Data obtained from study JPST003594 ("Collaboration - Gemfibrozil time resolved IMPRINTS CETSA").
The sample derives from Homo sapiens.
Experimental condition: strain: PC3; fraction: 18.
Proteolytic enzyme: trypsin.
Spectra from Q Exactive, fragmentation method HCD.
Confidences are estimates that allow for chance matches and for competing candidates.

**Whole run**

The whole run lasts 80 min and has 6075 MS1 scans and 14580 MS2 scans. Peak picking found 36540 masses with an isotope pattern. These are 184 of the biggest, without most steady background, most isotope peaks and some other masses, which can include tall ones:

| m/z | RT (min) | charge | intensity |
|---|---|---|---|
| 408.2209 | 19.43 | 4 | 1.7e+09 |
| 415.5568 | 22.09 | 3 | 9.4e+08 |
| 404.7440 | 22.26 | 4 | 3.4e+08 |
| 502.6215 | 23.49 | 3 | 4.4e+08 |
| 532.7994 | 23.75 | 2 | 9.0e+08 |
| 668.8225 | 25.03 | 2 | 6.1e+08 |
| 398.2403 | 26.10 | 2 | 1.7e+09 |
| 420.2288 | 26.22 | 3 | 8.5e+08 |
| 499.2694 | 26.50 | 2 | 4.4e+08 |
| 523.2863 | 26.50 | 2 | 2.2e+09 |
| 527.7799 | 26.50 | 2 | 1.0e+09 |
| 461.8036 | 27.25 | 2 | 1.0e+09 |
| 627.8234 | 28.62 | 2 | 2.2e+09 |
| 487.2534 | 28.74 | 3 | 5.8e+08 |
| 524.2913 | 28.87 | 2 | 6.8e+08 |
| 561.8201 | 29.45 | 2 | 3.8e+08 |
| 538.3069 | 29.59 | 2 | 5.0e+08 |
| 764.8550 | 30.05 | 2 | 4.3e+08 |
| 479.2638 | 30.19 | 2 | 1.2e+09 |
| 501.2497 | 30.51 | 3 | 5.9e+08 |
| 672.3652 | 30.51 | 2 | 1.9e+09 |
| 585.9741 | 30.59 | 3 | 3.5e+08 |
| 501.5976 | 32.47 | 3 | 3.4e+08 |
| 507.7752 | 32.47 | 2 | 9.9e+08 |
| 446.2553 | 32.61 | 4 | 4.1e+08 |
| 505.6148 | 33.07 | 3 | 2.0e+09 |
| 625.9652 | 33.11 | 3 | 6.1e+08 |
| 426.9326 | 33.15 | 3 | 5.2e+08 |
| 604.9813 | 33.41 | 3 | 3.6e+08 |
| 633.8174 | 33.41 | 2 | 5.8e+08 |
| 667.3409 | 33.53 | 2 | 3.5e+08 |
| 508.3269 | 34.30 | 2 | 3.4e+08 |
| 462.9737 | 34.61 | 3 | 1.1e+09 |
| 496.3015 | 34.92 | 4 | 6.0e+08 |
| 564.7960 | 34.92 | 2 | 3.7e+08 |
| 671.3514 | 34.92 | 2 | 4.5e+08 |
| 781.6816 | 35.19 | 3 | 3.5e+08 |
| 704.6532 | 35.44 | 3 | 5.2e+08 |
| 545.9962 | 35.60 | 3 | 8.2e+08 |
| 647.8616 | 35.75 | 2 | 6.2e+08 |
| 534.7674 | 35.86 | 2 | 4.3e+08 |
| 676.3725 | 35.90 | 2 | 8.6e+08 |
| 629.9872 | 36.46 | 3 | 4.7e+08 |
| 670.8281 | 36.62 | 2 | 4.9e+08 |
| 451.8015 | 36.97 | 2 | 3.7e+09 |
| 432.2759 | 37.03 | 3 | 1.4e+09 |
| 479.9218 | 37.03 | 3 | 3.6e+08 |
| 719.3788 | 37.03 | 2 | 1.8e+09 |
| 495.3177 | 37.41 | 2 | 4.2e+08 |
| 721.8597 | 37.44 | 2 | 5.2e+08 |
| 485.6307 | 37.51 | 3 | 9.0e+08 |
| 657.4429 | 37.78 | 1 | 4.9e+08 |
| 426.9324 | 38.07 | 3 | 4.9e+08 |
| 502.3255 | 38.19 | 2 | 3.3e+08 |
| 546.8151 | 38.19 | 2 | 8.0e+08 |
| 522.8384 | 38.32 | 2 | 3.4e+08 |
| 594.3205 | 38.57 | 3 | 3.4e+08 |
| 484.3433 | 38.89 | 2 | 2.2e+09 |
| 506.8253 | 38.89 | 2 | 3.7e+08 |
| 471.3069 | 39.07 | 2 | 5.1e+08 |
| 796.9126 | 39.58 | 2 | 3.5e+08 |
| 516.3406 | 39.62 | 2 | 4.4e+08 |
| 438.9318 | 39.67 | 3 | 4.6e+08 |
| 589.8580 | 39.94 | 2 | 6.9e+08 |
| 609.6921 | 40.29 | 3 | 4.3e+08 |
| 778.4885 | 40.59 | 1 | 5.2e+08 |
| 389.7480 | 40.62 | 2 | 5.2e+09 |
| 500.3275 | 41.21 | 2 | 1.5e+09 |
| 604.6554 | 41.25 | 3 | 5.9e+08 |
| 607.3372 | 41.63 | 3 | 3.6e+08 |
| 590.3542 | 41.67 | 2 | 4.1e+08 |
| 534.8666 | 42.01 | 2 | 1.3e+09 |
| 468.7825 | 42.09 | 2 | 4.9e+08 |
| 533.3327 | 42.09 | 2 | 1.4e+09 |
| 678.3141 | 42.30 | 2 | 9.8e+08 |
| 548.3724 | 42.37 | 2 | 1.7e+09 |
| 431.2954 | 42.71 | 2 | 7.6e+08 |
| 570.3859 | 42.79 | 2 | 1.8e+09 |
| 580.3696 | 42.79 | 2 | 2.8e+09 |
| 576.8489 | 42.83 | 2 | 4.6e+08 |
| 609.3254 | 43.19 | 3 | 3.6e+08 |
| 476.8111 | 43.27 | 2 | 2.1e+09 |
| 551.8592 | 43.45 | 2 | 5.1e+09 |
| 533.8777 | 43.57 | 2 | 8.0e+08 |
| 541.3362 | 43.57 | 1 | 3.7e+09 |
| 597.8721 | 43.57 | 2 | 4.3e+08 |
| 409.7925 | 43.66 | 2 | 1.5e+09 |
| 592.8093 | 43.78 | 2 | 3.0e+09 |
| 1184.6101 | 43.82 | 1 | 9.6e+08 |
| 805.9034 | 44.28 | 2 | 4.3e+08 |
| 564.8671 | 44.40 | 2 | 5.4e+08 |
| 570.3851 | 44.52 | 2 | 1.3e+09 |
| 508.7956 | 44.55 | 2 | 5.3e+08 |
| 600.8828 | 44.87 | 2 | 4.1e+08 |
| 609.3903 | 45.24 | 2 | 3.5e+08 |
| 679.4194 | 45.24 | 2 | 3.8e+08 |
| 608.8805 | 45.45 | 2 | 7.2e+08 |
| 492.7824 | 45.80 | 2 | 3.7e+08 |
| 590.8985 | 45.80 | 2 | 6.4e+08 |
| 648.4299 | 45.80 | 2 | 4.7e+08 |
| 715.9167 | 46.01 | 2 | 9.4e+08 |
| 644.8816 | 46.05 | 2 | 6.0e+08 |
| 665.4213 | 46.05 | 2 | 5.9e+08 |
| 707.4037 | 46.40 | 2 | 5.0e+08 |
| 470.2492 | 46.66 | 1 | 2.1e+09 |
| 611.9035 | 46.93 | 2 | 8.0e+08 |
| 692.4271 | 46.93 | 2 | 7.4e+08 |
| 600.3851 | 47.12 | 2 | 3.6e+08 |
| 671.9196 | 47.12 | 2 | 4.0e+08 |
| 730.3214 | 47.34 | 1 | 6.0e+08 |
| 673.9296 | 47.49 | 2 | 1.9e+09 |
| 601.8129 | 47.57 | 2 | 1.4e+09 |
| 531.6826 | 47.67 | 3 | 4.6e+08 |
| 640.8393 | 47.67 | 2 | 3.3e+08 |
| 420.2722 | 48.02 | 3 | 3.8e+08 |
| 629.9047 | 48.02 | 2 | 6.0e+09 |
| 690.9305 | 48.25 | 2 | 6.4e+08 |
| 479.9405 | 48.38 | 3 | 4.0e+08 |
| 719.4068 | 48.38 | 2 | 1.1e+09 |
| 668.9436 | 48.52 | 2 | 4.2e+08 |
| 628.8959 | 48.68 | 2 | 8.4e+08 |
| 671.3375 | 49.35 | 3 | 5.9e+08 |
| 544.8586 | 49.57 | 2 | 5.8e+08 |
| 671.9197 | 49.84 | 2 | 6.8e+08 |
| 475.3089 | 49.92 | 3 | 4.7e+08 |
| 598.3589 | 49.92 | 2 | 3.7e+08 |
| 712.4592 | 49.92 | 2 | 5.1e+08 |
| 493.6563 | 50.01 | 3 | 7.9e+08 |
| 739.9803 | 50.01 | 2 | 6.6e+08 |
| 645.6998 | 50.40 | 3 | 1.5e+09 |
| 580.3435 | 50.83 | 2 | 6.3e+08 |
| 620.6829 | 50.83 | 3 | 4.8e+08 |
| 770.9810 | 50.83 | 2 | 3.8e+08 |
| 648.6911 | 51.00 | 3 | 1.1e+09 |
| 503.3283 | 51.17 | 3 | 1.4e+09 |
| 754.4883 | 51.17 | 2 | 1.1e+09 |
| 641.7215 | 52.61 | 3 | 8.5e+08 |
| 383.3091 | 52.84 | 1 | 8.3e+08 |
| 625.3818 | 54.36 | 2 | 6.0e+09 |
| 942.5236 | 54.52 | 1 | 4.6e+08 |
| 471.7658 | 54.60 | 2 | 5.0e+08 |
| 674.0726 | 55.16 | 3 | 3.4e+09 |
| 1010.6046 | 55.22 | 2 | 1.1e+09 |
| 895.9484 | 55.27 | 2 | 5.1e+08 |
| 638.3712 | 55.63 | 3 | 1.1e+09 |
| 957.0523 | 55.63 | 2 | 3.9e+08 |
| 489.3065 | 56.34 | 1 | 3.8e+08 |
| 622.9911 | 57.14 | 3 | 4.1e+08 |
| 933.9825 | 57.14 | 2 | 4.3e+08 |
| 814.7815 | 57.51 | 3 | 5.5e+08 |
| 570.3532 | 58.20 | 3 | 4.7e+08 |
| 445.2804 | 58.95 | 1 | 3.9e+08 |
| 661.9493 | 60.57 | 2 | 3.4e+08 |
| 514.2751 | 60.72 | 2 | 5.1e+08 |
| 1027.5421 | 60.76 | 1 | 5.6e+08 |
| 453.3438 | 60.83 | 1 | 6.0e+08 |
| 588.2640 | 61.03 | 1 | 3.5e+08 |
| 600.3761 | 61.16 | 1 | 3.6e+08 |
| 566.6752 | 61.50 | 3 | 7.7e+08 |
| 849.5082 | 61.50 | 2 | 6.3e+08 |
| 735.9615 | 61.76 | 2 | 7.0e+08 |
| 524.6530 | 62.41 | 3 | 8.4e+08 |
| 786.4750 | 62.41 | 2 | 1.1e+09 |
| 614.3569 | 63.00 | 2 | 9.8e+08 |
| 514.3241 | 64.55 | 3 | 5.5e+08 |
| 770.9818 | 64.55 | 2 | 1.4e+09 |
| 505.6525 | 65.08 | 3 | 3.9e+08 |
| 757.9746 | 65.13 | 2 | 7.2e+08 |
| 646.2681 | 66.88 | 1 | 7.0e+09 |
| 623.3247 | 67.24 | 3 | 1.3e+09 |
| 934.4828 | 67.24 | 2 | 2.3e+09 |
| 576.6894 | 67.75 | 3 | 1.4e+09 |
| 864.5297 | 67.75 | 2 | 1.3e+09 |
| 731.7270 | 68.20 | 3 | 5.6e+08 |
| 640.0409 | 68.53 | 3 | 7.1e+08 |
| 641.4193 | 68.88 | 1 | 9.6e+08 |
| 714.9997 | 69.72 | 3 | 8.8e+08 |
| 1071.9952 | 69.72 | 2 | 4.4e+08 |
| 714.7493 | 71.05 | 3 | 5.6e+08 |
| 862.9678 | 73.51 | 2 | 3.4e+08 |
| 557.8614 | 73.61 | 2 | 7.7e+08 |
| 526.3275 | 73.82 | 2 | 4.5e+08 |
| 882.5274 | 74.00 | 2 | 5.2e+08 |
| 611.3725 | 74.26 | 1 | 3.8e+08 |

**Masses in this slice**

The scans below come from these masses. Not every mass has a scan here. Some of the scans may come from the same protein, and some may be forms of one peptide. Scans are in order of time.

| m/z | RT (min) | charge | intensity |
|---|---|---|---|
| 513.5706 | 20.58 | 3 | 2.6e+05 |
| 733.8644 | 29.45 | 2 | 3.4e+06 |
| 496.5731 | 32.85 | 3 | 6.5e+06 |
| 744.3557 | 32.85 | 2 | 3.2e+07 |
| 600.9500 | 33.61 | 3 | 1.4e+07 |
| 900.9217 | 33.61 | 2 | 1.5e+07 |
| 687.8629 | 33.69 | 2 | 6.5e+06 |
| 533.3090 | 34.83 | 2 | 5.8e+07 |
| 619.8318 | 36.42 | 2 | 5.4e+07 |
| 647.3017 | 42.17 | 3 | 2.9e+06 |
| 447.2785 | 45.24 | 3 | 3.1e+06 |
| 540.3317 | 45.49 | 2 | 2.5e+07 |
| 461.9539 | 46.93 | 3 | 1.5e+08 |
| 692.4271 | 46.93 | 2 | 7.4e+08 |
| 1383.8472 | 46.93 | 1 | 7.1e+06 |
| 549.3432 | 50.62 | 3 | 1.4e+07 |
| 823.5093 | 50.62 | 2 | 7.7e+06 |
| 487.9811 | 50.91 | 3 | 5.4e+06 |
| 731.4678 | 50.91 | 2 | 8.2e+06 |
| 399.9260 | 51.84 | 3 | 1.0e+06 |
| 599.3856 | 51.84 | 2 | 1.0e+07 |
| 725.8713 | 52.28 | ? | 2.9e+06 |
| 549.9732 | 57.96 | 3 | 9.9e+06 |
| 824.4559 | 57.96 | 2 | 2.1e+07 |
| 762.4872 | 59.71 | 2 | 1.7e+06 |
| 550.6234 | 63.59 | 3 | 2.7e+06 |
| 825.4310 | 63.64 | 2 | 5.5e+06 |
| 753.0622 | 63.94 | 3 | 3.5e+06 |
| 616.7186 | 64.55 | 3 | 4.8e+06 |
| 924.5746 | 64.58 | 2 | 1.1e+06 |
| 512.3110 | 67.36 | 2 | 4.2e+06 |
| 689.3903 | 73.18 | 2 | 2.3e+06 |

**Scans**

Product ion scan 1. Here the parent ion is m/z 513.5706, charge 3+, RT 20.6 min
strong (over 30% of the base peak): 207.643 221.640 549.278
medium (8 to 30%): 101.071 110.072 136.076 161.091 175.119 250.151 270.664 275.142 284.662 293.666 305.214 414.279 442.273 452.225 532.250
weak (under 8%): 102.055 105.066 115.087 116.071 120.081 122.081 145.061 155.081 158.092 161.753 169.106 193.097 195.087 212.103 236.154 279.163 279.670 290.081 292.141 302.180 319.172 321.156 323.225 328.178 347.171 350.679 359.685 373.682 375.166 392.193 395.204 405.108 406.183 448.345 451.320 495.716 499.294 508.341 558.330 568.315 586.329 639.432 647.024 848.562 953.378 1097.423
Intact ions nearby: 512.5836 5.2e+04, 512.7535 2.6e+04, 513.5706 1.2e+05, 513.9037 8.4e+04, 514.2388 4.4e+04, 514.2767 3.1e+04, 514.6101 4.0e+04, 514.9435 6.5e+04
Explained peaks:
- y1 +R, 175.119
- y3 +GY, 395.204
- y4 +G, 452.225
- y5 +P, 549.278
- y5²⁺, 275.142
- y8 +C(cam)ED, 953.378
- y10 +GS, 1097.423
- b1 +(tmtpro)-H, 442.273
- b1²⁺, 221.640
- b2 +G, 499.294
- b2²⁺, 250.151
- b3 +S, 586.329
- b3²⁺, 293.666
- b4²⁺ +C(cam), 373.682
- b6²⁺ +ED, 495.716
- y1-NH3, 158.092
- y2-NH3, 321.156
- y5-NH3, 532.250
- b3-H2O, 568.315
- b3-H2O²⁺, 284.662
- a1, 414.279
- a3, 558.330
- internal-GS, 145.061
- internal-PG, 155.081
- internal-PGG, 212.103
- internal-C(cam)E, 290.081
- internal-PGGY, 375.166
- internal-C(cam)ED, 405.108
- imm. E, 102.055
- imm. H, 110.072
- imm. Y, 136.076
- tag ion, 305.214
Suggested sequence: (tmtpro)-HGSC(cam)EDPGGYR
Chance of being right: 99%
Protein: WD repeat-containing protein 25 (WDR25, Q64LD2)

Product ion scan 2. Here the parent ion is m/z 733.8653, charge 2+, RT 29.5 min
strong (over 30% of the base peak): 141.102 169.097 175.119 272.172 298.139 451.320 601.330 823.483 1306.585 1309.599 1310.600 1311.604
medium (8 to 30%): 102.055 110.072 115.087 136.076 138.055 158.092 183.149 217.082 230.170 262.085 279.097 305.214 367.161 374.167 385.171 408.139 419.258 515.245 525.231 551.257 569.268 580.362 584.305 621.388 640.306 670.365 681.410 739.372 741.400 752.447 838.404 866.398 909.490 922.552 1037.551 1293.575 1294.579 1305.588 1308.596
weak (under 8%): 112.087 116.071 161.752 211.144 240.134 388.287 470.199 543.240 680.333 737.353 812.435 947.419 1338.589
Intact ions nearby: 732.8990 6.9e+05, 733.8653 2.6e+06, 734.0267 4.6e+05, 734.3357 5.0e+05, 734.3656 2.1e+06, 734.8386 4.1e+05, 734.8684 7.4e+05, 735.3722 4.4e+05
Explained peaks:
- y1 +R, 175.119
- y5, 601.330
- y8 +C(cam)GE, 947.419
- b1 +(tmtpro)-N, 419.258
- b3 +TC(cam), 680.333
- b4 +G, 737.353
- b5 +E, 866.398
- y1-NH3, 158.092
- y3-NH3, 374.167
- y5-NH3, 584.305
- a5, 838.404
- imm. E, 102.055
- imm. R-NH3, 112.087
- tag ion, 305.214
Suggested sequence: (tmtpro)-NTC(cam)GEPITDR
Chance of being right: 99%
Protein: Zyxin (ZYX, Q15942)

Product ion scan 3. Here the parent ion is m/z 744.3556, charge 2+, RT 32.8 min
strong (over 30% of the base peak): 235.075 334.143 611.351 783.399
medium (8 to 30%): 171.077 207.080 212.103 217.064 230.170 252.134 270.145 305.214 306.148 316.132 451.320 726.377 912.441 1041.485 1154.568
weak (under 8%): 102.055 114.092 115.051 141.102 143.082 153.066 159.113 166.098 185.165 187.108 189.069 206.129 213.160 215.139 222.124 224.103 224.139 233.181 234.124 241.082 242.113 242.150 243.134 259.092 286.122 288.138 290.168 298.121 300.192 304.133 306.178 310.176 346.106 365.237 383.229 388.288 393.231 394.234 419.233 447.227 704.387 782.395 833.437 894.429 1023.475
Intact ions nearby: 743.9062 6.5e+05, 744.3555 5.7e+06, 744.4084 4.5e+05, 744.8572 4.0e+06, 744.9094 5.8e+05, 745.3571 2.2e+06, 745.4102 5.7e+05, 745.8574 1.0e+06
Explained peaks:
- y1 +K(tmtpro), 451.320
- y2 +C(cam), 611.351
- y3 +D, 726.377
- y4 +G, 783.399
- y5 +E, 912.441
- y6 +E, 1041.485
- y7 +I, 1154.568
- b2 +M(ox)S, 235.075
- b3 +V, 334.143
- b4 +I, 447.227
- y5-H2O, 894.429
- y6-H2O, 1023.475
- b2-CH4SO, 171.077
- b2-H2O, 217.064
- b3-CH4SO, 270.145
- b3-H2O, 316.132
- b4-CH4SO, 383.229
- a2, 207.080
- a3, 306.148
- a4, 419.233
- internal-SV-CO, 159.113
- internal-VI-CO, 185.165
- internal-SV, 187.108
- internal-VI, 213.160
- internal-IE-CO, 215.139
- internal-EE-H2O, 241.082
- internal-IE, 243.134
- internal-EE, 259.092
- internal-SVI, 300.192
- imm. E, 102.055
- tag ion, 305.214
Suggested sequence: M(ox)SVIEEGDC(cam)K(tmtpro)
Chance of being right: 99%
Protein: Glycogen phosphorylase, brain form (PYGB, P11216)

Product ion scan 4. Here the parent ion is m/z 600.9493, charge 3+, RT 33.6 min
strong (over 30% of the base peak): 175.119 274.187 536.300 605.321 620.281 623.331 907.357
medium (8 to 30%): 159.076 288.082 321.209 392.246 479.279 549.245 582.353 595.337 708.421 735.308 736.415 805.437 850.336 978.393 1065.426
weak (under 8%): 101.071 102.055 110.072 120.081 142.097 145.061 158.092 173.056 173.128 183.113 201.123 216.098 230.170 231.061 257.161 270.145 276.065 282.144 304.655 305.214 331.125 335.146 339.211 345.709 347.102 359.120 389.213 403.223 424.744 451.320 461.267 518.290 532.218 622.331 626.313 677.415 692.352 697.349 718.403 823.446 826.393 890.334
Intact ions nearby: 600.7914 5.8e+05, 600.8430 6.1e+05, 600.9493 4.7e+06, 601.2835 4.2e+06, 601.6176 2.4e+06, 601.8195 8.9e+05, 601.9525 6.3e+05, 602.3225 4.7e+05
Explained peaks:
- y1 +R, 175.119
- y2 +V, 274.187
- y3 +D, 389.213
- y4 +C(cam), 549.245
- y5 +A, 620.281
- y6 +D, 735.308
- y7 +D, 850.336
- y8 +G, 907.357
- y9 +A, 978.393
- y10 +S, 1065.426
- b1 +(tmtpro)-S, 392.246
- b2 +S, 479.279
- b3 +G, 536.300
- b4 +S, 623.331
- b5 +L, 736.415
- b6 +S, 823.446
- y1-NH3, 158.092
- y2-NH3, 257.161
- y4-NH3, 532.218
- y8-NH3, 890.334
- b2-H2O, 461.267
- b3-H2O, 518.290
- b4-H2O, 605.321
- b5-H2O, 718.403
- b6-H2O, 805.437
- a4, 595.337
- a5, 708.421
- internal-SG, 145.061
- internal-SA, 159.076
- internal-GD, 173.056
- internal-SL-CO, 173.128
- internal-SL-H2O, 183.113
- internal-SL, 201.123
- internal-SAG, 216.098
- internal-DD, 231.061
- internal-C(cam)D, 276.065
- internal-GDD, 288.082
- internal-SAGD, 331.125
- internal-DAC(cam), 347.102
- internal-AGDD, 359.120
- tag ion, 305.214
Suggested sequence: (tmtpro)-SSGSLSAGDDAC(cam)DVR
Chance of being right: 99%
Protein: Methionine--tRNA ligase, mitochondrial (MARS2, Q96GW9)

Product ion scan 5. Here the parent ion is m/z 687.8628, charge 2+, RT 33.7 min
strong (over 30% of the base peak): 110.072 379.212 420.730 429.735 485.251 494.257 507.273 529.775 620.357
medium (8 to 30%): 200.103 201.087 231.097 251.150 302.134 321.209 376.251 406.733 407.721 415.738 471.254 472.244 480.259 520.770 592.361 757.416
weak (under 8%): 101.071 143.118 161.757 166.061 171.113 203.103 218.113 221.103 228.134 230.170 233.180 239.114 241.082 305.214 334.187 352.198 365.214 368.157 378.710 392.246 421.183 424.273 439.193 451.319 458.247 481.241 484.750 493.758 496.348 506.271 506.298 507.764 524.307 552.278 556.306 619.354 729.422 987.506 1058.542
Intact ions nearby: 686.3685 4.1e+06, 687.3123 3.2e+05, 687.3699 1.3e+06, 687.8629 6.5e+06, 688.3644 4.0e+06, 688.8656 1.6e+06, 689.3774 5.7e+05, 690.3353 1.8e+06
Explained peaks:
- y2 +QA, 218.113
- b1 +(tmtpro)-S, 392.246
- b2 +D, 507.273
- b3 +I, 620.357
- b4 +H, 757.416
- b5²⁺ +T, 429.735
- b6 +E, 987.506
- b6²⁺, 494.257
- b7 +A, 1058.542
- b7²⁺, 529.775
- y2-H2O, 200.103
- y2-NH3, 201.087
- b5-H2O²⁺, 420.730
- b6-H2O²⁺, 485.251
- b7-H2O²⁺, 520.770
- a3, 592.361
- a4, 729.422
- internal-AV-CO, 143.118
- internal-AV, 171.113
- internal-TE-CO, 203.103
- internal-HT-H2O, 221.103
- internal-VQ, 228.134
- internal-TE, 231.097
- internal-HT, 239.114
- internal-IH, 251.150
- internal-TEA, 302.134
- internal-IHT-H2O, 334.187
- internal-IHT, 352.198
- internal-HTE, 368.157
- internal-HTEA, 439.193
- internal-IHTE, 481.241
- imm. Q, 101.071
- imm. H, 110.072
- tag ion, 305.214
Suggested sequence: (tmtpro)-SDIHTEAVQA
Chance of being right: 99%
Protein: Disco-interacting protein 2 homolog B (DIP2B, Q9P265)

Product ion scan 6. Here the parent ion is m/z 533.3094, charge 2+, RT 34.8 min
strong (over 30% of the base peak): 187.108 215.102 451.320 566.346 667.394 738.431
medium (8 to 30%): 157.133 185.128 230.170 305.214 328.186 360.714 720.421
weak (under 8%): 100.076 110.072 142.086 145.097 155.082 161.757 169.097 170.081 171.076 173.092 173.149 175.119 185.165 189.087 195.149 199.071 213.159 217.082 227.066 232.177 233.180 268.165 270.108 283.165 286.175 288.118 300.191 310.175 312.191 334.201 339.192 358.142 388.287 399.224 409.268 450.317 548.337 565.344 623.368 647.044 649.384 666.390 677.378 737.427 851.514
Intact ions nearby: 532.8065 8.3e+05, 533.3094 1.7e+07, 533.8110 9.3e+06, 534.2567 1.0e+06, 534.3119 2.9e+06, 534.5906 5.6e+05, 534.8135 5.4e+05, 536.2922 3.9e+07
Explained peaks:
- y1 +K(tmtpro), 451.320
- y2 +D, 566.346
- y3 +T, 667.394
- y4 +A, 738.431
- y5 +I, 851.514
- b2 +DV, 215.102
- b3 +I, 328.186
- b4 +A, 399.224
- y2-H2O, 548.337
- y3-H2O, 649.384
- y4-H2O, 720.421
- y4-H2O²⁺, 360.714
- b3-H2O, 310.175
- a2, 187.108
- a3, 300.191
- internal-AT-CO, 145.097
- internal-AT-H2O, 155.082
- internal-IA-CO, 157.133
- internal-AT, 173.092
- internal-IA, 185.128
- internal-VI-CO, 185.165
- internal-TD-CO, 189.087
- internal-TD-H2O, 199.071
- internal-VI, 213.159
- internal-TD, 217.082
- internal-IAT-H2O, 268.165
- internal-ATD-H2O, 270.108
- internal-IAT, 286.175
- internal-ATD, 288.118
- tag ion, 305.214
Suggested sequence: DVIATDK(tmtpro)
Chance of being right: 98%
Protein: Malate dehydrogenase, cytoplasmic (MDH1, P40925)

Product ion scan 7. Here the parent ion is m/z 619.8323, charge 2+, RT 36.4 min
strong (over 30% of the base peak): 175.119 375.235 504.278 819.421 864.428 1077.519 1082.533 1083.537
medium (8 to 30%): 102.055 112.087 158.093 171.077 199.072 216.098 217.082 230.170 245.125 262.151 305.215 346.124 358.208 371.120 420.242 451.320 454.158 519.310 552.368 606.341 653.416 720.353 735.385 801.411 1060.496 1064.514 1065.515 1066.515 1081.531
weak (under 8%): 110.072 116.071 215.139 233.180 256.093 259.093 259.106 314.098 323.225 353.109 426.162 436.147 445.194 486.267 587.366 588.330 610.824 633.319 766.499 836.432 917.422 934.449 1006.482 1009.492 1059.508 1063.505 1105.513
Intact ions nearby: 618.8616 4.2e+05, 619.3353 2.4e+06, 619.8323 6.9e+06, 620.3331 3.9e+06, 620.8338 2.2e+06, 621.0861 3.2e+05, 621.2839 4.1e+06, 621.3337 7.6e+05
Explained peaks:
- y1 +R, 175.119
- y2 +S, 262.151
- y3 +L, 375.235
- y4 +E, 504.278
- y5 +E, 633.319
- y6 +S, 720.353
- y7 +V, 819.421
- b1 +(tmtpro)-D, 420.242
- b2 +V, 519.310
- b3 +S, 606.341
- b4 +E, 735.385
- b5 +E, 864.428
- y1-NH3, 158.093
- y2-NH3, 245.125
- y3-NH3, 358.208
- y4-H2O, 486.267
- y7-H2O, 801.411
- b3-H2O, 588.330
- a5, 836.432
- precursor-H2O²⁺, 610.824
- internal-SE-H2O, 199.072
- internal-SE, 217.082
- internal-EE, 259.093
- internal-SEE, 346.124
- internal-VSEE, 445.194
- imm. E, 102.055
- imm. R-NH3, 112.087
- tag ion, 305.215
Suggested sequence: (tmtpro)-DVSEELSR
Chance of being right: 99%
Protein: Alpha-taxilin (TXLNA, P40222)

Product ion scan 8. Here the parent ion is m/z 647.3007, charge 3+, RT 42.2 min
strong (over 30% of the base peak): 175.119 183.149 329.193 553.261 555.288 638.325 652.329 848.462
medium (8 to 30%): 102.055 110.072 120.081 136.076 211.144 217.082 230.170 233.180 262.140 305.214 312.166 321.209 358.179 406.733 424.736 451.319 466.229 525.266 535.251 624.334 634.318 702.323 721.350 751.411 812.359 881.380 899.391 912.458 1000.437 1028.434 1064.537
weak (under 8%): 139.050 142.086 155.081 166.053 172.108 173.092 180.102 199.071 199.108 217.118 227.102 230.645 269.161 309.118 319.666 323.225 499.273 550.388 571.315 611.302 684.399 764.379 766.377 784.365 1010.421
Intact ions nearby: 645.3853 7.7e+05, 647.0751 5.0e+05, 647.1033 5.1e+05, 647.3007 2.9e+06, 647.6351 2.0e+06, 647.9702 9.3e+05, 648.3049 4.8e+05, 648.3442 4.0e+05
Explained peaks:
- y1 +R, 175.119
- y3 +PG, 329.193
- y5 +PE, 555.288
- y6 +M(ox), 702.323
- y8 +PI, 912.458
- y3-NH3, 312.166
- y6-CH4SO, 638.325
- y7-CH4SO, 751.411
- y8-CH4SO, 848.462
- y10-CH4SO, 1064.537
- internal-PIM(ox), 358.179
- imm. E, 102.055
- tag ion, 305.214
Suggested sequence: (tmtpro)-C(cam)SVC(cam)SEPIM(ox)PEPGR selected as M+1
Chance of being right: 55%
Alternative assignments: another sequence or form, 45%
Protein: Zyxin (ZYX, Q15942), if the peptide is right

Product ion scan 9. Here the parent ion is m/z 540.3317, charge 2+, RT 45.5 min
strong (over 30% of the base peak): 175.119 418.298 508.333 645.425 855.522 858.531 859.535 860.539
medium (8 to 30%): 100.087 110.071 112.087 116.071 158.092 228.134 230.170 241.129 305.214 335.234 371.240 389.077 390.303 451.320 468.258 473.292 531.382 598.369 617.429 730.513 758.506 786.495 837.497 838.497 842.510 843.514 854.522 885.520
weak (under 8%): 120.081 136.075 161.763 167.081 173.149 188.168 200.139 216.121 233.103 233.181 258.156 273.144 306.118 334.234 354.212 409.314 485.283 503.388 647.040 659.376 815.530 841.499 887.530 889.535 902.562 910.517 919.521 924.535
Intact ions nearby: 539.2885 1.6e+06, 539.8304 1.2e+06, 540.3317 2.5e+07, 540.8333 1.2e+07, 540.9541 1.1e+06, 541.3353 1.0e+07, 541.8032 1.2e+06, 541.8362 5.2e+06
Explained peaks: no ion series assigned
Suggested sequence: unknown

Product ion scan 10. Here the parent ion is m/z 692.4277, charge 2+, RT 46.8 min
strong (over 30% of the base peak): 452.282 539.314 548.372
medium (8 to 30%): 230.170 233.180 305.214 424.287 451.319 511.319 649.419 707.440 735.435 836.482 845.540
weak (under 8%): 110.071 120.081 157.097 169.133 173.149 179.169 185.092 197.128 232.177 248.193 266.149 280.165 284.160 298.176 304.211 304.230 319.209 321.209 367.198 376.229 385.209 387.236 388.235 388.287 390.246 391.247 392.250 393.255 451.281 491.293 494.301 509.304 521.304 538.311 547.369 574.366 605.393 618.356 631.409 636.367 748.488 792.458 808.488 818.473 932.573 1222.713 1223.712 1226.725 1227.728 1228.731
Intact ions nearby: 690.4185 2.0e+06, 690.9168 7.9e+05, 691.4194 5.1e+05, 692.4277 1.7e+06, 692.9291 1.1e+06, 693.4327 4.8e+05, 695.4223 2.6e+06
Explained peaks:
- y1 +K(tmtpro), 451.319
- y2 +P, 548.372
- y3 +T, 649.419
- y4 +V, 748.488
- y5 +P, 845.540
- y6 +S, 932.573
- b1 +(tmtpro)-F, 452.282
- b2 +S, 539.314
- b3 +P, 636.367
- b4 +V, 735.435
- b5 +T, 836.482
- y3-H2O, 631.409
- b2-H2O, 521.304
- b3-H2O, 618.356
- b5-H2O, 818.473
- a1, 424.287
- a2, 511.319
- a4, 707.440
- a5, 808.488
- internal-SP-CO, 157.097
- internal-PV-CO, 169.133
- internal-SP, 185.092
- internal-PV, 197.128
- internal-SPV-H2O, 266.149
- internal-PVT-H2O, 280.165
- internal-SPV, 284.160
- internal-PVT, 298.176
- internal-SPVT, 385.209
- imm. F, 120.081
- tag ion, 305.214
Suggested sequence: (tmtpro)-FSPVTPK(tmtpro)
Chance of being right: 99%
Protein: Zyxin (ZYX, Q15942)

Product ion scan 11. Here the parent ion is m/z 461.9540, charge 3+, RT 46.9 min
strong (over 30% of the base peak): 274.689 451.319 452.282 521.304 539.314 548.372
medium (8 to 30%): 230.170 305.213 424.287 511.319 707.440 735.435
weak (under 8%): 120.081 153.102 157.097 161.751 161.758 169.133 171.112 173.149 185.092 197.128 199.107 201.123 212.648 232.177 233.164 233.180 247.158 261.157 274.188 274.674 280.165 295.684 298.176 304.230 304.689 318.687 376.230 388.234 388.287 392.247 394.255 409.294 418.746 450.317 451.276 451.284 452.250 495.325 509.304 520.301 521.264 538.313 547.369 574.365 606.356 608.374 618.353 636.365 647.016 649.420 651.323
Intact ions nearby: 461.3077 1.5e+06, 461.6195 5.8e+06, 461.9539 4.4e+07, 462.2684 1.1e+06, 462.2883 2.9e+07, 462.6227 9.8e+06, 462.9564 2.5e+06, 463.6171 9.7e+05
Same neutral mass as scan 10, in a different charge state and at about the same time. The peaks in common include scan 10's b1, b2, b3, b4, y1, y2 and y3.
Explained peaks:
- y1 +K(tmtpro), 451.319
- y2 +P, 548.372
- y2²⁺, 274.689
- y3 +T, 649.420
- b1 +(tmtpro)-F, 452.282
- b2 +S, 539.314
- b3 +P, 636.365
- b4 +V, 735.435
- b2-H2O, 521.304
- b3-H2O, 618.353
- a1, 424.287
- a2, 511.319
- a3, 608.374
- a4, 707.440
- internal-SP-CO, 157.097
- internal-PV-CO, 169.133
- internal-TP-CO, 171.112
- internal-SP, 185.092
- internal-PV, 197.128
- internal-TP, 199.107
- internal-VT, 201.123
- internal-PVT-H2O, 280.165
- internal-PVT, 298.176
- imm. F, 120.081
- tag ion, 305.213
Suggested sequence: (tmtpro)-FSPVTPK(tmtpro)
Chance of being right: 99%
Protein: Zyxin (ZYX, Q15942)

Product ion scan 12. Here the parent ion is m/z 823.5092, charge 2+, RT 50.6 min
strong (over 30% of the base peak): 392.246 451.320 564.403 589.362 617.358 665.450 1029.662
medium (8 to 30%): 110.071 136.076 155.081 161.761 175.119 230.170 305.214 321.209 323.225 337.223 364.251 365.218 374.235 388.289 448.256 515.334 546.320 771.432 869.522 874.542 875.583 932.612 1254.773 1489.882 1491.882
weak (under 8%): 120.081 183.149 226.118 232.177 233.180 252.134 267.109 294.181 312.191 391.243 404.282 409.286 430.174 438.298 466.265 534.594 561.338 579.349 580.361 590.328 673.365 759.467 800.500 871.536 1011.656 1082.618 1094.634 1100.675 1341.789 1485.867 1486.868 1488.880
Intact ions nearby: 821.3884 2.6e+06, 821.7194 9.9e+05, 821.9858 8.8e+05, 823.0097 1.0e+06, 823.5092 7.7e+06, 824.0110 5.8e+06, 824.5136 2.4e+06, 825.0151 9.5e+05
Explained peaks:
- y1 +K(tmtpro), 451.320
- y2 +L, 564.403
- y3 +T, 665.450
- y5 +PL, 875.583
- y5²⁺, 438.298
- y6 +G, 932.612
- y7 +P, 1029.662
- y7²⁺, 515.334
- y10 +PGA, 1254.773
- b1 +(tmtpro)-S, 392.246
- b3 +PG, 546.320
- b4 +A, 617.358
- b6 +PG, 771.432
- b9 +PLT, 1082.618
- y7-H2O, 1011.656
- a1, 364.251
- a4, 589.362
- internal-PG, 155.081
- internal-PGA, 226.118
- internal-PGP, 252.134
- internal-PLT-H2O, 294.181
- internal-PLT, 312.191
- internal-PGPL, 365.218
- internal-PGPLT, 466.265
- internal-PGPLTL, 579.349
- tag ion, 305.214
Suggested sequence: (tmtpro)-SPGAPGPLTLK(tmtpro)
Chance of being right: 99%
Protein: Zyxin (ZYX, Q15942)

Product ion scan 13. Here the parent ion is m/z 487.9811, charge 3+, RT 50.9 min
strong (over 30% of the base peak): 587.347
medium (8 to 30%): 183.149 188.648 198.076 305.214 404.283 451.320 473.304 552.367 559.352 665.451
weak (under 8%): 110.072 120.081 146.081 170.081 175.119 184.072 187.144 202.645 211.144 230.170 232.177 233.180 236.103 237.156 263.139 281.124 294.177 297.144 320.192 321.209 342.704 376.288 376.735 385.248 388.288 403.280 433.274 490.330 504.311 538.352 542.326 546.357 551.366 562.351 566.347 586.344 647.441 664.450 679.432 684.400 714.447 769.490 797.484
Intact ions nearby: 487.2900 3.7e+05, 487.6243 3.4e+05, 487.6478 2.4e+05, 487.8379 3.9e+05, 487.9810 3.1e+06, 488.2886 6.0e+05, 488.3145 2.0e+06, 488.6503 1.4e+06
Against scan 12, this peptide measures about 184.08 Da lighter. The peaks in common include that scan's y1 and y3. Moved by the same mass: scan 12's b4 to 433.274 (b2 here), b6 to 587.347 (b4 here).
Explained peaks:
- y1 +K(tmtpro), 451.320
- y3 +TL, 665.451
- b2 +(tmtpro)-GA, 433.274
- b4 +PG, 587.347
- b5 +P, 684.400
- b6 +L, 797.484
- y3-H2O, 647.441
- a4, 559.352
- a6, 769.490
- internal-PL-CO, 183.149
- internal-PL, 211.144
- tag ion, 305.214
Suggested sequence: (tmtpro)-GAPGPLTLK(tmtpro)
Chance of being right: 95%
Protein: Zyxin (ZYX, Q15942)

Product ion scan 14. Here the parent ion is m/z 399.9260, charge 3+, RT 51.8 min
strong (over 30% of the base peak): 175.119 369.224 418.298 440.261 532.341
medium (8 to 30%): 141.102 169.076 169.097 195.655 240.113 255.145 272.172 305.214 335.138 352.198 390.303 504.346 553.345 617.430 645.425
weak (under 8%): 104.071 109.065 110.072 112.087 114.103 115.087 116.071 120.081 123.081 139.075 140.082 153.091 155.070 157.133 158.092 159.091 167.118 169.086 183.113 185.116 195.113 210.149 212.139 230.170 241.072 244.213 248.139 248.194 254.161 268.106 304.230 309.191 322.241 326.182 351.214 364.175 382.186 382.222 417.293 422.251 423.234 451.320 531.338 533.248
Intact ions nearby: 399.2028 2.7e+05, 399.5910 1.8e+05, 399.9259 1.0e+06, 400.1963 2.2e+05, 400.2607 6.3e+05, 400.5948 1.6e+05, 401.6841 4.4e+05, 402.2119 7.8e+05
Explained peaks:
- y1 +R, 175.119
- y2 +P, 272.172
- y3 +P, 369.224
- y3²⁺, 185.116
- y4 +A, 440.261
- y5 +I, 553.345
- b1 +(tmtpro)-I, 418.298
- b2 +N, 532.341
- b3 +L, 645.425
- y1-NH3, 158.092
- y2-H2O, 254.161
- y2-NH3, 255.145
- y3-H2O, 351.214
- y3-NH3, 352.198
- y4-H2O, 422.251
- y4-NH3, 423.234
- y7-NH3²⁺, 382.222
- a1, 390.303
- a2, 504.346
- a3, 617.430
- internal-AP-CO, 141.102
- internal-PP-CO, 167.118
- internal-AP, 169.097
- internal-PP, 195.113
- imm. R-NH3, 112.087
- tag ion, 305.214
Suggested sequence: (tmtpro)-INLIAPPR
Chance of being right: 99%
Protein: Eukaryotic translation initiation factor 2 subunit 1 (EIF2S1, P05198)

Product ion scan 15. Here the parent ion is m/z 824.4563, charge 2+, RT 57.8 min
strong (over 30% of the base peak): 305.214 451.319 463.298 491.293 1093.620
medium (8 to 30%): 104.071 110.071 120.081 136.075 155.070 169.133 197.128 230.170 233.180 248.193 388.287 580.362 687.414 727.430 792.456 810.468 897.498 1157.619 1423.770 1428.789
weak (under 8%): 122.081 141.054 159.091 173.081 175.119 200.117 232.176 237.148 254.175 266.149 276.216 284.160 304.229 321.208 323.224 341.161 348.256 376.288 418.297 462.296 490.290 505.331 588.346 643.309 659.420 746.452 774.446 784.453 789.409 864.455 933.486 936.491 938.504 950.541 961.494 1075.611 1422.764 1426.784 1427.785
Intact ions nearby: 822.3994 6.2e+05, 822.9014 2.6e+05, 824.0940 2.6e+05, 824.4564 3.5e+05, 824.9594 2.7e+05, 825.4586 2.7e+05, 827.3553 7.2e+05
Explained peaks:
- y1 +K(tmtpro), 451.319
- y2 +E, 580.362
- y3 +F, 727.430
- y5 +SM(ox), 961.494
- y7 +PV, 1157.619
- b1 +(tmtpro)-W, 491.293
- b2 +P, 588.346
- b3 +V, 687.414
- b4 +S, 774.446
- y4-CH4SO, 810.468
- y5-CH4SO, 897.498
- y7-CH4SO, 1093.620
- a1, 463.298
- a3, 659.420
- a4, 746.452
- precursor-CH4SO²⁺, 792.456
- internal-PV-CO, 169.133
- internal-PV, 197.128
- internal-PVS-H2O, 266.149
- internal-PVS, 284.160
- imm. F, 120.081
- imm. W, 159.091
- tag ion, 305.214
Suggested sequence: (tmtpro)-WPVSM(ox)FEK(tmtpro)
Chance of being right: 99%
Protein: Glycogen phosphorylase, brain form (PYGB, P11216)

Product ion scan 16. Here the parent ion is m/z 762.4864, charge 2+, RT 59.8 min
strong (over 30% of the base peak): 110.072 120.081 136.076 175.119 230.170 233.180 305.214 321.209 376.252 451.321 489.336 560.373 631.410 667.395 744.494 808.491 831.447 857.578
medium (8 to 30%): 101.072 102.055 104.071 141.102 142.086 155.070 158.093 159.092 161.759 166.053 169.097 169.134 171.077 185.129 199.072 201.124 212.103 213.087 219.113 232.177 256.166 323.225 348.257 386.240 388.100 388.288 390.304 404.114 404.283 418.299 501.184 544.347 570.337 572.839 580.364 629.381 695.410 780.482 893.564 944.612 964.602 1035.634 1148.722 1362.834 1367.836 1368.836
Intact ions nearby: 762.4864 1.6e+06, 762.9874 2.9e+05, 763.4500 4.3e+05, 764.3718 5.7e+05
Explained peaks:
- y1 +K(tmtpro), 451.321
- y2 +E, 580.364
- y3 +S, 667.395
- y4 +I, 780.482
- y5 +L, 893.564
- y6 +A, 964.602
- y7 +A, 1035.634
- y8 +I, 1148.722
- b1 +(tmtpro)-A, 376.252
- b2 +I, 489.336
- b3 +A, 560.373
- b4 +A, 631.410
- b5 +L, 744.494
- b6 +I, 857.578
- b7 +S, 944.612
- a1, 348.257
- internal-IA, 185.129
- internal-IS, 201.124
- internal-IAA, 256.166
- imm. E, 102.055
- tag ion, 305.214
Suggested sequence: (tmtpro)-AIAALISEK(tmtpro)
Chance of being right: 99%
Protein: DnaJ homolog subfamily C member 10 (DNAJC10, Q8IXB1)

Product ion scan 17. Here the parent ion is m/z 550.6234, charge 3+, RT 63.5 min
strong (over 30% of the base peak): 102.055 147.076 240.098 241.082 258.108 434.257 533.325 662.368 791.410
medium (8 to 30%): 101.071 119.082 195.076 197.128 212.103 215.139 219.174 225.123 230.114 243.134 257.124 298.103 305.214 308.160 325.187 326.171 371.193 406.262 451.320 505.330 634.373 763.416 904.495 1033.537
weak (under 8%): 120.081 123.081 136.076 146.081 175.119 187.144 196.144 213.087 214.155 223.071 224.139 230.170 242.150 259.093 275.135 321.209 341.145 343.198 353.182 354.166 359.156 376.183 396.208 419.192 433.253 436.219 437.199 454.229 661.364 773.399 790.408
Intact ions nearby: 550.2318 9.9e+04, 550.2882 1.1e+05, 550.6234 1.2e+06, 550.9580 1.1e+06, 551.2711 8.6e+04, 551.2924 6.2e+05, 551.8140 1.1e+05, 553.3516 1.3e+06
Explained peaks:
- y1 +Q, 147.076
- y2 +Q, 275.135
- y3 +T, 376.183
- b1 +(tmtpro)-E, 434.257
- b2 +V, 533.325
- b3 +E, 662.368
- b4 +E, 791.410
- b5 +L, 904.495
- b6 +E, 1033.537
- y2-H2O, 257.124
- y2-NH3, 258.108
- y3-NH3, 359.156
- b4-H2O, 773.399
- a1, 406.262
- a2, 505.330
- a3, 634.373
- a4, 763.416
- internal-LT-CO, 187.144
- internal-LT-H2O, 197.128
- internal-TQ-H2O, 212.103
- internal-QL-CO, 214.155
- internal-LT, 215.139
- internal-EL-H2O, 225.123
- internal-TQ, 230.114
- internal-EE-H2O, 241.082
- internal-QL, 242.150
- internal-EL, 243.134
- internal-EE, 259.093
- internal-QLT-H2O, 325.187
- internal-QLT, 343.198
- internal-LEQ-H2O, 353.182
- internal-LEQ, 371.193
- imm. Q, 101.071
- imm. E, 102.055
- tag ion, 305.214
Suggested sequence: (tmtpro)-EVEELEQLTQQ
Chance of being right: 99%
Protein: Zyxin (ZYX, Q15942)

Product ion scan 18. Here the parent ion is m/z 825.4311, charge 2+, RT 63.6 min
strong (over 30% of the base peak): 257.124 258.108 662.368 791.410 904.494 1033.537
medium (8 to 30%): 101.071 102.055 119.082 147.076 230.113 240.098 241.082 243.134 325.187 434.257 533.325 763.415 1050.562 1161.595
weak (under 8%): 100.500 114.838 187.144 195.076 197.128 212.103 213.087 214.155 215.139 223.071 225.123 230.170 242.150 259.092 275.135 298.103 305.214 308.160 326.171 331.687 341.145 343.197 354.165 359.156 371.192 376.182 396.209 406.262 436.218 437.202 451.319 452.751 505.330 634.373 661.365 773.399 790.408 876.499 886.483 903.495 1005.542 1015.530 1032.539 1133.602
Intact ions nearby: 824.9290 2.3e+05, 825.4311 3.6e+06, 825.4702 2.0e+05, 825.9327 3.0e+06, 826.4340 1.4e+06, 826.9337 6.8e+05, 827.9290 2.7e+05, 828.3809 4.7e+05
Same neutral mass as scan 17, in a different charge state and at about the same time. Shared peaks include scan 17's b2, b3, b4, b5, b6, y1, y2 and y3.
Explained peaks:
- y1 +Q, 147.076
- y2 +Q, 275.135
- y3 +T, 376.182
- b1 +(tmtpro)-E, 434.257
- b2 +V, 533.325
- b3 +E, 662.368
- b4 +E, 791.410
- b5 +L, 904.494
- b6 +E, 1033.537
- b7 +Q, 1161.595
- y2-H2O, 257.124
- y2-NH3, 258.108
- y3-NH3, 359.156
- b4-H2O, 773.399
- b5-H2O, 886.483
- b6-H2O, 1015.530
- a1, 406.262
- a2, 505.330
- a3, 634.373
- a4, 763.415
- a5, 876.499
- a6, 1005.542
- a7, 1133.602
- internal-LT-CO, 187.144
- internal-LT-H2O, 197.128
- internal-TQ-H2O, 212.103
- internal-QL-CO, 214.155
- internal-LT, 215.139
- internal-EL-H2O, 225.123
- internal-TQ, 230.113
- internal-EE-H2O, 241.082
- internal-QL, 242.150
- internal-EL, 243.134
- internal-EE, 259.092
- internal-QLT-H2O, 325.187
- internal-QLT, 343.197
- internal-LEQ, 371.192
- imm. Q, 101.071
- imm. E, 102.055
- tag ion, 305.214
Suggested sequence: (tmtpro)-EVEELEQLTQQ
Chance of being right: 99%
Protein: Zyxin (ZYX, Q15942)

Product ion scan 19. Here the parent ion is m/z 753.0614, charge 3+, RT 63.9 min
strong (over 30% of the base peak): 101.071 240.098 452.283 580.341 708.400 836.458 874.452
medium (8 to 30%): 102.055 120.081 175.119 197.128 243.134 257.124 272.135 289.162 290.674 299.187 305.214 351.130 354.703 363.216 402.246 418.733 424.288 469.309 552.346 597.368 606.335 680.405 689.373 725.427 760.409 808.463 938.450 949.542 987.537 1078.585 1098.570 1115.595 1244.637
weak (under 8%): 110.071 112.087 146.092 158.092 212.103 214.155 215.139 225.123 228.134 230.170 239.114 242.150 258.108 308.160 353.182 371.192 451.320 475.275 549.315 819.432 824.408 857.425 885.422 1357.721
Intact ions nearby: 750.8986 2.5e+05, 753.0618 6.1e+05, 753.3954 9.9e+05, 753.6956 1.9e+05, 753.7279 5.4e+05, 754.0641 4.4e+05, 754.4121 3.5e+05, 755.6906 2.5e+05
Explained peaks:
- y1 +R, 175.119
- y2 +N, 289.162
- y3 +L, 402.246
- y4 +F, 549.315
- y5 +G, 606.335
- y7 +AM(ox), 824.408
- y8 +N, 938.450
- b1 +(tmtpro)-F, 452.283
- b2 +Q, 580.341
- b3 +Q, 708.400
- b4 +Q, 836.458
- b5 +L, 949.542
- b6 +E, 1078.585
- y1-NH3, 158.092
- y2-NH3, 272.135
- y6-CH4SO, 689.373
- y7-CH4SO, 760.409
- y8-CH4SO, 874.452
- y9-CH4SO, 987.537
- y10-CH4SO, 1115.595
- y11-CH4SO, 1244.637
- y12-CH4SO, 1357.721
- b4-NH3, 819.432
- a1, 424.288
- a2, 552.346
- a3, 680.405
- a4, 808.463
- internal-QL-CO, 214.155
- internal-LE-CO, 215.139
- internal-LE-H2O, 225.123
- internal-LN, 228.134
- internal-EQ-H2O, 240.098
- internal-QL, 242.150
- internal-LE, 243.134
- internal-QQ, 257.124
- internal-EQ, 258.108
- internal-QLE-H2O, 353.182
- internal-QLE, 371.192
- imm. Q, 101.071
- imm. E, 102.055
- imm. R-NH3, 112.087
- imm. F, 120.081
- tag ion, 305.214
Suggested sequence: (tmtpro)-FQQQLEQLNAM(ox)GFLNR
Chance of being right: 90%

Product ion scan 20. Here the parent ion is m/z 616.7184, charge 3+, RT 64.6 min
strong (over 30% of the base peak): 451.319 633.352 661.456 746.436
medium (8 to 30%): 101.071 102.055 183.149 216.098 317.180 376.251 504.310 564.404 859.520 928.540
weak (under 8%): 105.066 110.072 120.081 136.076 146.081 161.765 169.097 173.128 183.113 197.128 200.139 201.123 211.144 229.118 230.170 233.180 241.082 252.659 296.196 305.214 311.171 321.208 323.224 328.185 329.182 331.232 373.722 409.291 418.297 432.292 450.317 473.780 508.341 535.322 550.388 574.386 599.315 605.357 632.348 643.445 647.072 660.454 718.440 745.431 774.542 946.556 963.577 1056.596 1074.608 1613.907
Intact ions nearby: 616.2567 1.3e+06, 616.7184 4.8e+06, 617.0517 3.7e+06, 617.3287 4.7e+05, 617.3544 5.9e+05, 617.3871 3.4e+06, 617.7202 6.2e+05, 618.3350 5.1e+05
Explained peaks:
- y1 +K(tmtpro), 451.319
- y2 +I, 564.404
- y3 +P, 661.456
- y3²⁺, 331.232
- y4 +L, 774.542
- b1 +(tmtpro)-A, 376.251
- b2 +Q, 504.310
- b3 +E, 633.352
- b4 +I, 746.436
- b5 +L, 859.520
- b6 +S, 946.556
- b7 +Q, 1074.608
- y3-H2O, 643.445
- b6-H2O, 928.540
- b7-H2O, 1056.596
- a3, 605.357
- a4, 718.440
- internal-LS-CO, 173.128
- internal-LS-H2O, 183.113
- internal-LP-CO, 183.149
- internal-LS, 201.123
- internal-LP, 211.144
- internal-SQ, 216.098
- internal-LSQ-H2O, 311.171
- internal-LSQ, 329.182
- imm. Q, 101.071
- imm. E, 102.055
- tag ion, 305.214
Suggested sequence: (tmtpro)-AQEILSQLPIK(tmtpro)
Chance of being right: 99%
Protein: Glutaredoxin-1 (GLRX, P35754)

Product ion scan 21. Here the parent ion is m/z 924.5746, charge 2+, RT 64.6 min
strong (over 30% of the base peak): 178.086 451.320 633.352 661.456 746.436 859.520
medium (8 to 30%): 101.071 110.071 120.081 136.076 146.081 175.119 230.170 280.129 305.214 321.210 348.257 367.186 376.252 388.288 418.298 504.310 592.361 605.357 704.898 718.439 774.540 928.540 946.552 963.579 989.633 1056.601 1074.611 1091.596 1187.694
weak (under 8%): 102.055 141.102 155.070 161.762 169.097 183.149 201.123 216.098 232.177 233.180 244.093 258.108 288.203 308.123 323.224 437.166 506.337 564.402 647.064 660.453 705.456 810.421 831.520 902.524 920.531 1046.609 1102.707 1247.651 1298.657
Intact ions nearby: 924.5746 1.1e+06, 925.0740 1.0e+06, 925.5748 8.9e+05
The same neutral mass as scan 20, at another charge and at about the same time. Recurring here: that scan's b4, b5, b6, b7, y1, y2, y3 and y4.
Explained peaks:
- y1 +K(tmtpro), 451.320
- y2 +I, 564.402
- y3 +P, 661.456
- y4 +L, 774.540
- y6 +SQ, 989.633
- y7 +L, 1102.707
- b1 +(tmtpro)-A, 376.252
- b2 +Q, 504.310
- b3 +E, 633.352
- b4 +I, 746.436
- b5 +L, 859.520
- b6 +S, 946.552
- b7 +Q, 1074.611
- b8 +L, 1187.694
- b6-H2O, 928.540
- b7-H2O, 1056.601
- a1, 348.257
- a3, 605.357
- a4, 718.439
- a5, 831.520
- a7, 1046.609
- internal-LS, 201.123
- internal-SQ, 216.098
- internal-QE, 258.108
- imm. Q, 101.071
- imm. E, 102.055
- tag ion, 305.214
Suggested sequence: (tmtpro)-AQEILSQLPIK(tmtpro)
Chance of being right: 99%
Protein: Glutaredoxin-1 (GLRX, P35754)

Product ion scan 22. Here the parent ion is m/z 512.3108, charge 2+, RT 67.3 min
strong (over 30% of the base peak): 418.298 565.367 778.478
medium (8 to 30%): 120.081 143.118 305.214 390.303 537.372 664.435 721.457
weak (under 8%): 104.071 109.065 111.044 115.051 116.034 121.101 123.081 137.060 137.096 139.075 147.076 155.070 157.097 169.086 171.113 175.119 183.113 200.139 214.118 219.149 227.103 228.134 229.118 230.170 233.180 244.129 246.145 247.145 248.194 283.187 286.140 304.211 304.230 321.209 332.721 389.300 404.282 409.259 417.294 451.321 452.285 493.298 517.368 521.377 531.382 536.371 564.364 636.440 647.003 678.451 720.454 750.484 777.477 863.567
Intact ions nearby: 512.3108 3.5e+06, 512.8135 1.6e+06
Explained peaks:
- y2 +LN, 246.145
- b1 +(tmtpro)-I, 418.298
- b2 +F, 565.367
- b3 +V, 664.435
- b4 +G, 721.457
- b5 +G, 778.478
- y1-H2O, 115.051
- y1-NH3, 116.034
- y2-H2O, 228.134
- y2-NH3, 229.118
- y3-NH3, 286.140
- a1, 390.303
- a2, 537.372
- a3, 636.440
- a5, 750.484
- internal-GL-CO, 143.118
- internal-VG, 157.097
- internal-GL, 171.113
- internal-VGG, 214.118
- internal-FV-CO, 219.149
- internal-FV, 247.145
- imm. F, 120.081
- tag ion, 305.214
Suggested sequence: (tmtpro)-IFVGGLN
Chance of being right: 45%
Alternative assignments: (tmtpro)-LFVGGLN, 45%
Protein: Heterogeneous nuclear ribonucleoprotein A/B (HNRNPAB, Q99729) (or a close relative)

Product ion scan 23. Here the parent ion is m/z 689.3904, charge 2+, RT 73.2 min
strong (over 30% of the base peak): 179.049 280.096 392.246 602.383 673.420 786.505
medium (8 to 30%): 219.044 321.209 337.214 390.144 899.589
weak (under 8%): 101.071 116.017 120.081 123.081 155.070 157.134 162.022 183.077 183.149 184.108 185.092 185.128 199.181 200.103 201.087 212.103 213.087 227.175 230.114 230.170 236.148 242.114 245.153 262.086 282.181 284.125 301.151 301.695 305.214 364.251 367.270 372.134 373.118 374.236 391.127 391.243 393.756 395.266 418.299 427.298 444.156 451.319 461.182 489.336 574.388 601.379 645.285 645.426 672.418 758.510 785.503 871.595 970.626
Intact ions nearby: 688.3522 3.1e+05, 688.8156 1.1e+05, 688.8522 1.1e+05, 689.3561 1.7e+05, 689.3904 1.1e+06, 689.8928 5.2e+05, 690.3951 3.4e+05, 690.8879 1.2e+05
Explained peaks:
- y1 +C(cam), 179.049
- y2 +T, 280.096
- b1 +(tmtpro)-S, 392.246
- b3 +PL, 602.383
- b4 +A, 673.420
- b5 +L, 786.505
- b6 +L, 899.589
- b7 +A, 970.626
- y2-H2O, 262.086
- y3-H2O, 390.144
- y3-NH3, 391.127
- y4-H2O, 461.182
- a1, 364.251
- a3, 574.388
- a4, 645.426
- a5, 758.510
- a6, 871.595
- internal-LA-CO, 157.134
- internal-LA, 185.128
- internal-LL-CO, 199.181
- internal-AQ, 200.103
- internal-QT-H2O, 212.103
- internal-LL, 227.175
- internal-QT, 230.114
- internal-PLA, 282.181
- internal-AQT, 301.151
- internal-PLAL, 395.266
- imm. Q, 101.071
- tag ion, 305.214
Suggested sequence: (tmtpro)-SPLALLAQTC(cam)
Chance of being right: 99%
Protein: Zinc finger protein 503 (ZNF503, Q96F45) (or a close relative)

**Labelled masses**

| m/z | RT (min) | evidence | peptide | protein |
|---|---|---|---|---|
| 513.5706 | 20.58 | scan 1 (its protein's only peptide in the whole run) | (tmtpro)-HGSC(cam)EDPGGYR | WDR25 (rests on one peptide) |
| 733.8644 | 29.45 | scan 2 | (tmtpro)-NTC(cam)GEPITDR | ZYX |
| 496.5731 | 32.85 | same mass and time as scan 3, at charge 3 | M(ox)SVIEEGDC(cam)K(tmtpro) | PYGB |
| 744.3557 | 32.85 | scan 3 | M(ox)SVIEEGDC(cam)K(tmtpro) | PYGB |
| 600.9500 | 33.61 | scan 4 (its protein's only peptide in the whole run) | (tmtpro)-SSGSLSAGDDAC(cam)DVR | MARS2 (rests on one peptide) |
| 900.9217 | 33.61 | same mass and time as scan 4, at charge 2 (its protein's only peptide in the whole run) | (tmtpro)-SSGSLSAGDDAC(cam)DVR | MARS2 (rests on one peptide) |
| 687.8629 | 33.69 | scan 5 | (tmtpro)-SDIHTEAVQA | DIP2B |
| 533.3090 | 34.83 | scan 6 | DVIATDK(tmtpro) | MDH1 |
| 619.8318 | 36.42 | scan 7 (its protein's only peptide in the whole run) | (tmtpro)-DVSEELSR | TXLNA (rests on one peptide) |
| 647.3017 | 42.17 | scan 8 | (tmtpro)-C(cam)SVC(cam)SEPIM(ox)PEPGR selected as M+1 (uncertain) | ZYX, if the peptide is right |
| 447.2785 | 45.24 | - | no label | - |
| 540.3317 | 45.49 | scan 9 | no label | - |
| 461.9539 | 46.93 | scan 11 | (tmtpro)-FSPVTPK(tmtpro) | ZYX |
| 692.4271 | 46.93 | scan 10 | (tmtpro)-FSPVTPK(tmtpro) | ZYX |
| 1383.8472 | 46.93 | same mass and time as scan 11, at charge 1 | (tmtpro)-FSPVTPK(tmtpro) | ZYX |
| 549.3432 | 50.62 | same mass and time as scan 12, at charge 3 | (tmtpro)-SPGAPGPLTLK(tmtpro) | ZYX |
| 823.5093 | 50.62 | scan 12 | (tmtpro)-SPGAPGPLTLK(tmtpro) | ZYX |
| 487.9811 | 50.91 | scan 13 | (tmtpro)-GAPGPLTLK(tmtpro) | ZYX |
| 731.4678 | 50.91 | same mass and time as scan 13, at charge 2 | (tmtpro)-GAPGPLTLK(tmtpro) | ZYX |
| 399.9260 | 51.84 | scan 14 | (tmtpro)-INLIAPPR | EIF2S1 |
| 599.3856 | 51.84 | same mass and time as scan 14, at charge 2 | (tmtpro)-INLIAPPR | EIF2S1 |
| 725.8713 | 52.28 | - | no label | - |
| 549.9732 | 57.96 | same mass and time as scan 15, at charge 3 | (tmtpro)-WPVSM(ox)FEK(tmtpro) | PYGB |
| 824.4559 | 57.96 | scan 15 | (tmtpro)-WPVSM(ox)FEK(tmtpro) | PYGB |
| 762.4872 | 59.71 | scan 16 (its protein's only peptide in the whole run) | (tmtpro)-AIAALISEK(tmtpro) | DNAJC10 (rests on one peptide) |
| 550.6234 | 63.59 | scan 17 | (tmtpro)-EVEELEQLTQQ | ZYX |
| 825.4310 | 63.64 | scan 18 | (tmtpro)-EVEELEQLTQQ | ZYX |
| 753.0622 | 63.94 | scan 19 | (tmtpro)-FQQQLEQLNAM(ox)GFLNR | - |
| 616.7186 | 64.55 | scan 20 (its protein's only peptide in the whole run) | (tmtpro)-AQEILSQLPIK(tmtpro) | GLRX (rests on one peptide) |
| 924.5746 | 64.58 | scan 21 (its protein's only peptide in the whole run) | (tmtpro)-AQEILSQLPIK(tmtpro) | GLRX (rests on one peptide) |
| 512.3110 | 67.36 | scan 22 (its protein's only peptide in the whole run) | (tmtpro)-IFVGGLN (I or L uncertain) | HNRNPAB (or a close relative) (rests on one peptide) |
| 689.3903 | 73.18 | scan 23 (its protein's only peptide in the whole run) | (tmtpro)-SPLALLAQTC(cam) | ZNF503 (or a close relative) (rests on one peptide) |

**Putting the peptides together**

- Scans 2, 10, 11, 12, 13, 17 and 18: 5 peptides of Zyxin (ZYX, Q15942). These scans cover residues 266-272, 344-365 and 445-454 of its 572 residues. Scan 8 may belong here too.
- Scans 3 and 15: 2 peptides of Glycogen phosphorylase, brain form (PYGB, P11216). These scans cover residues 388-395 and 429-438 of its 843 residues.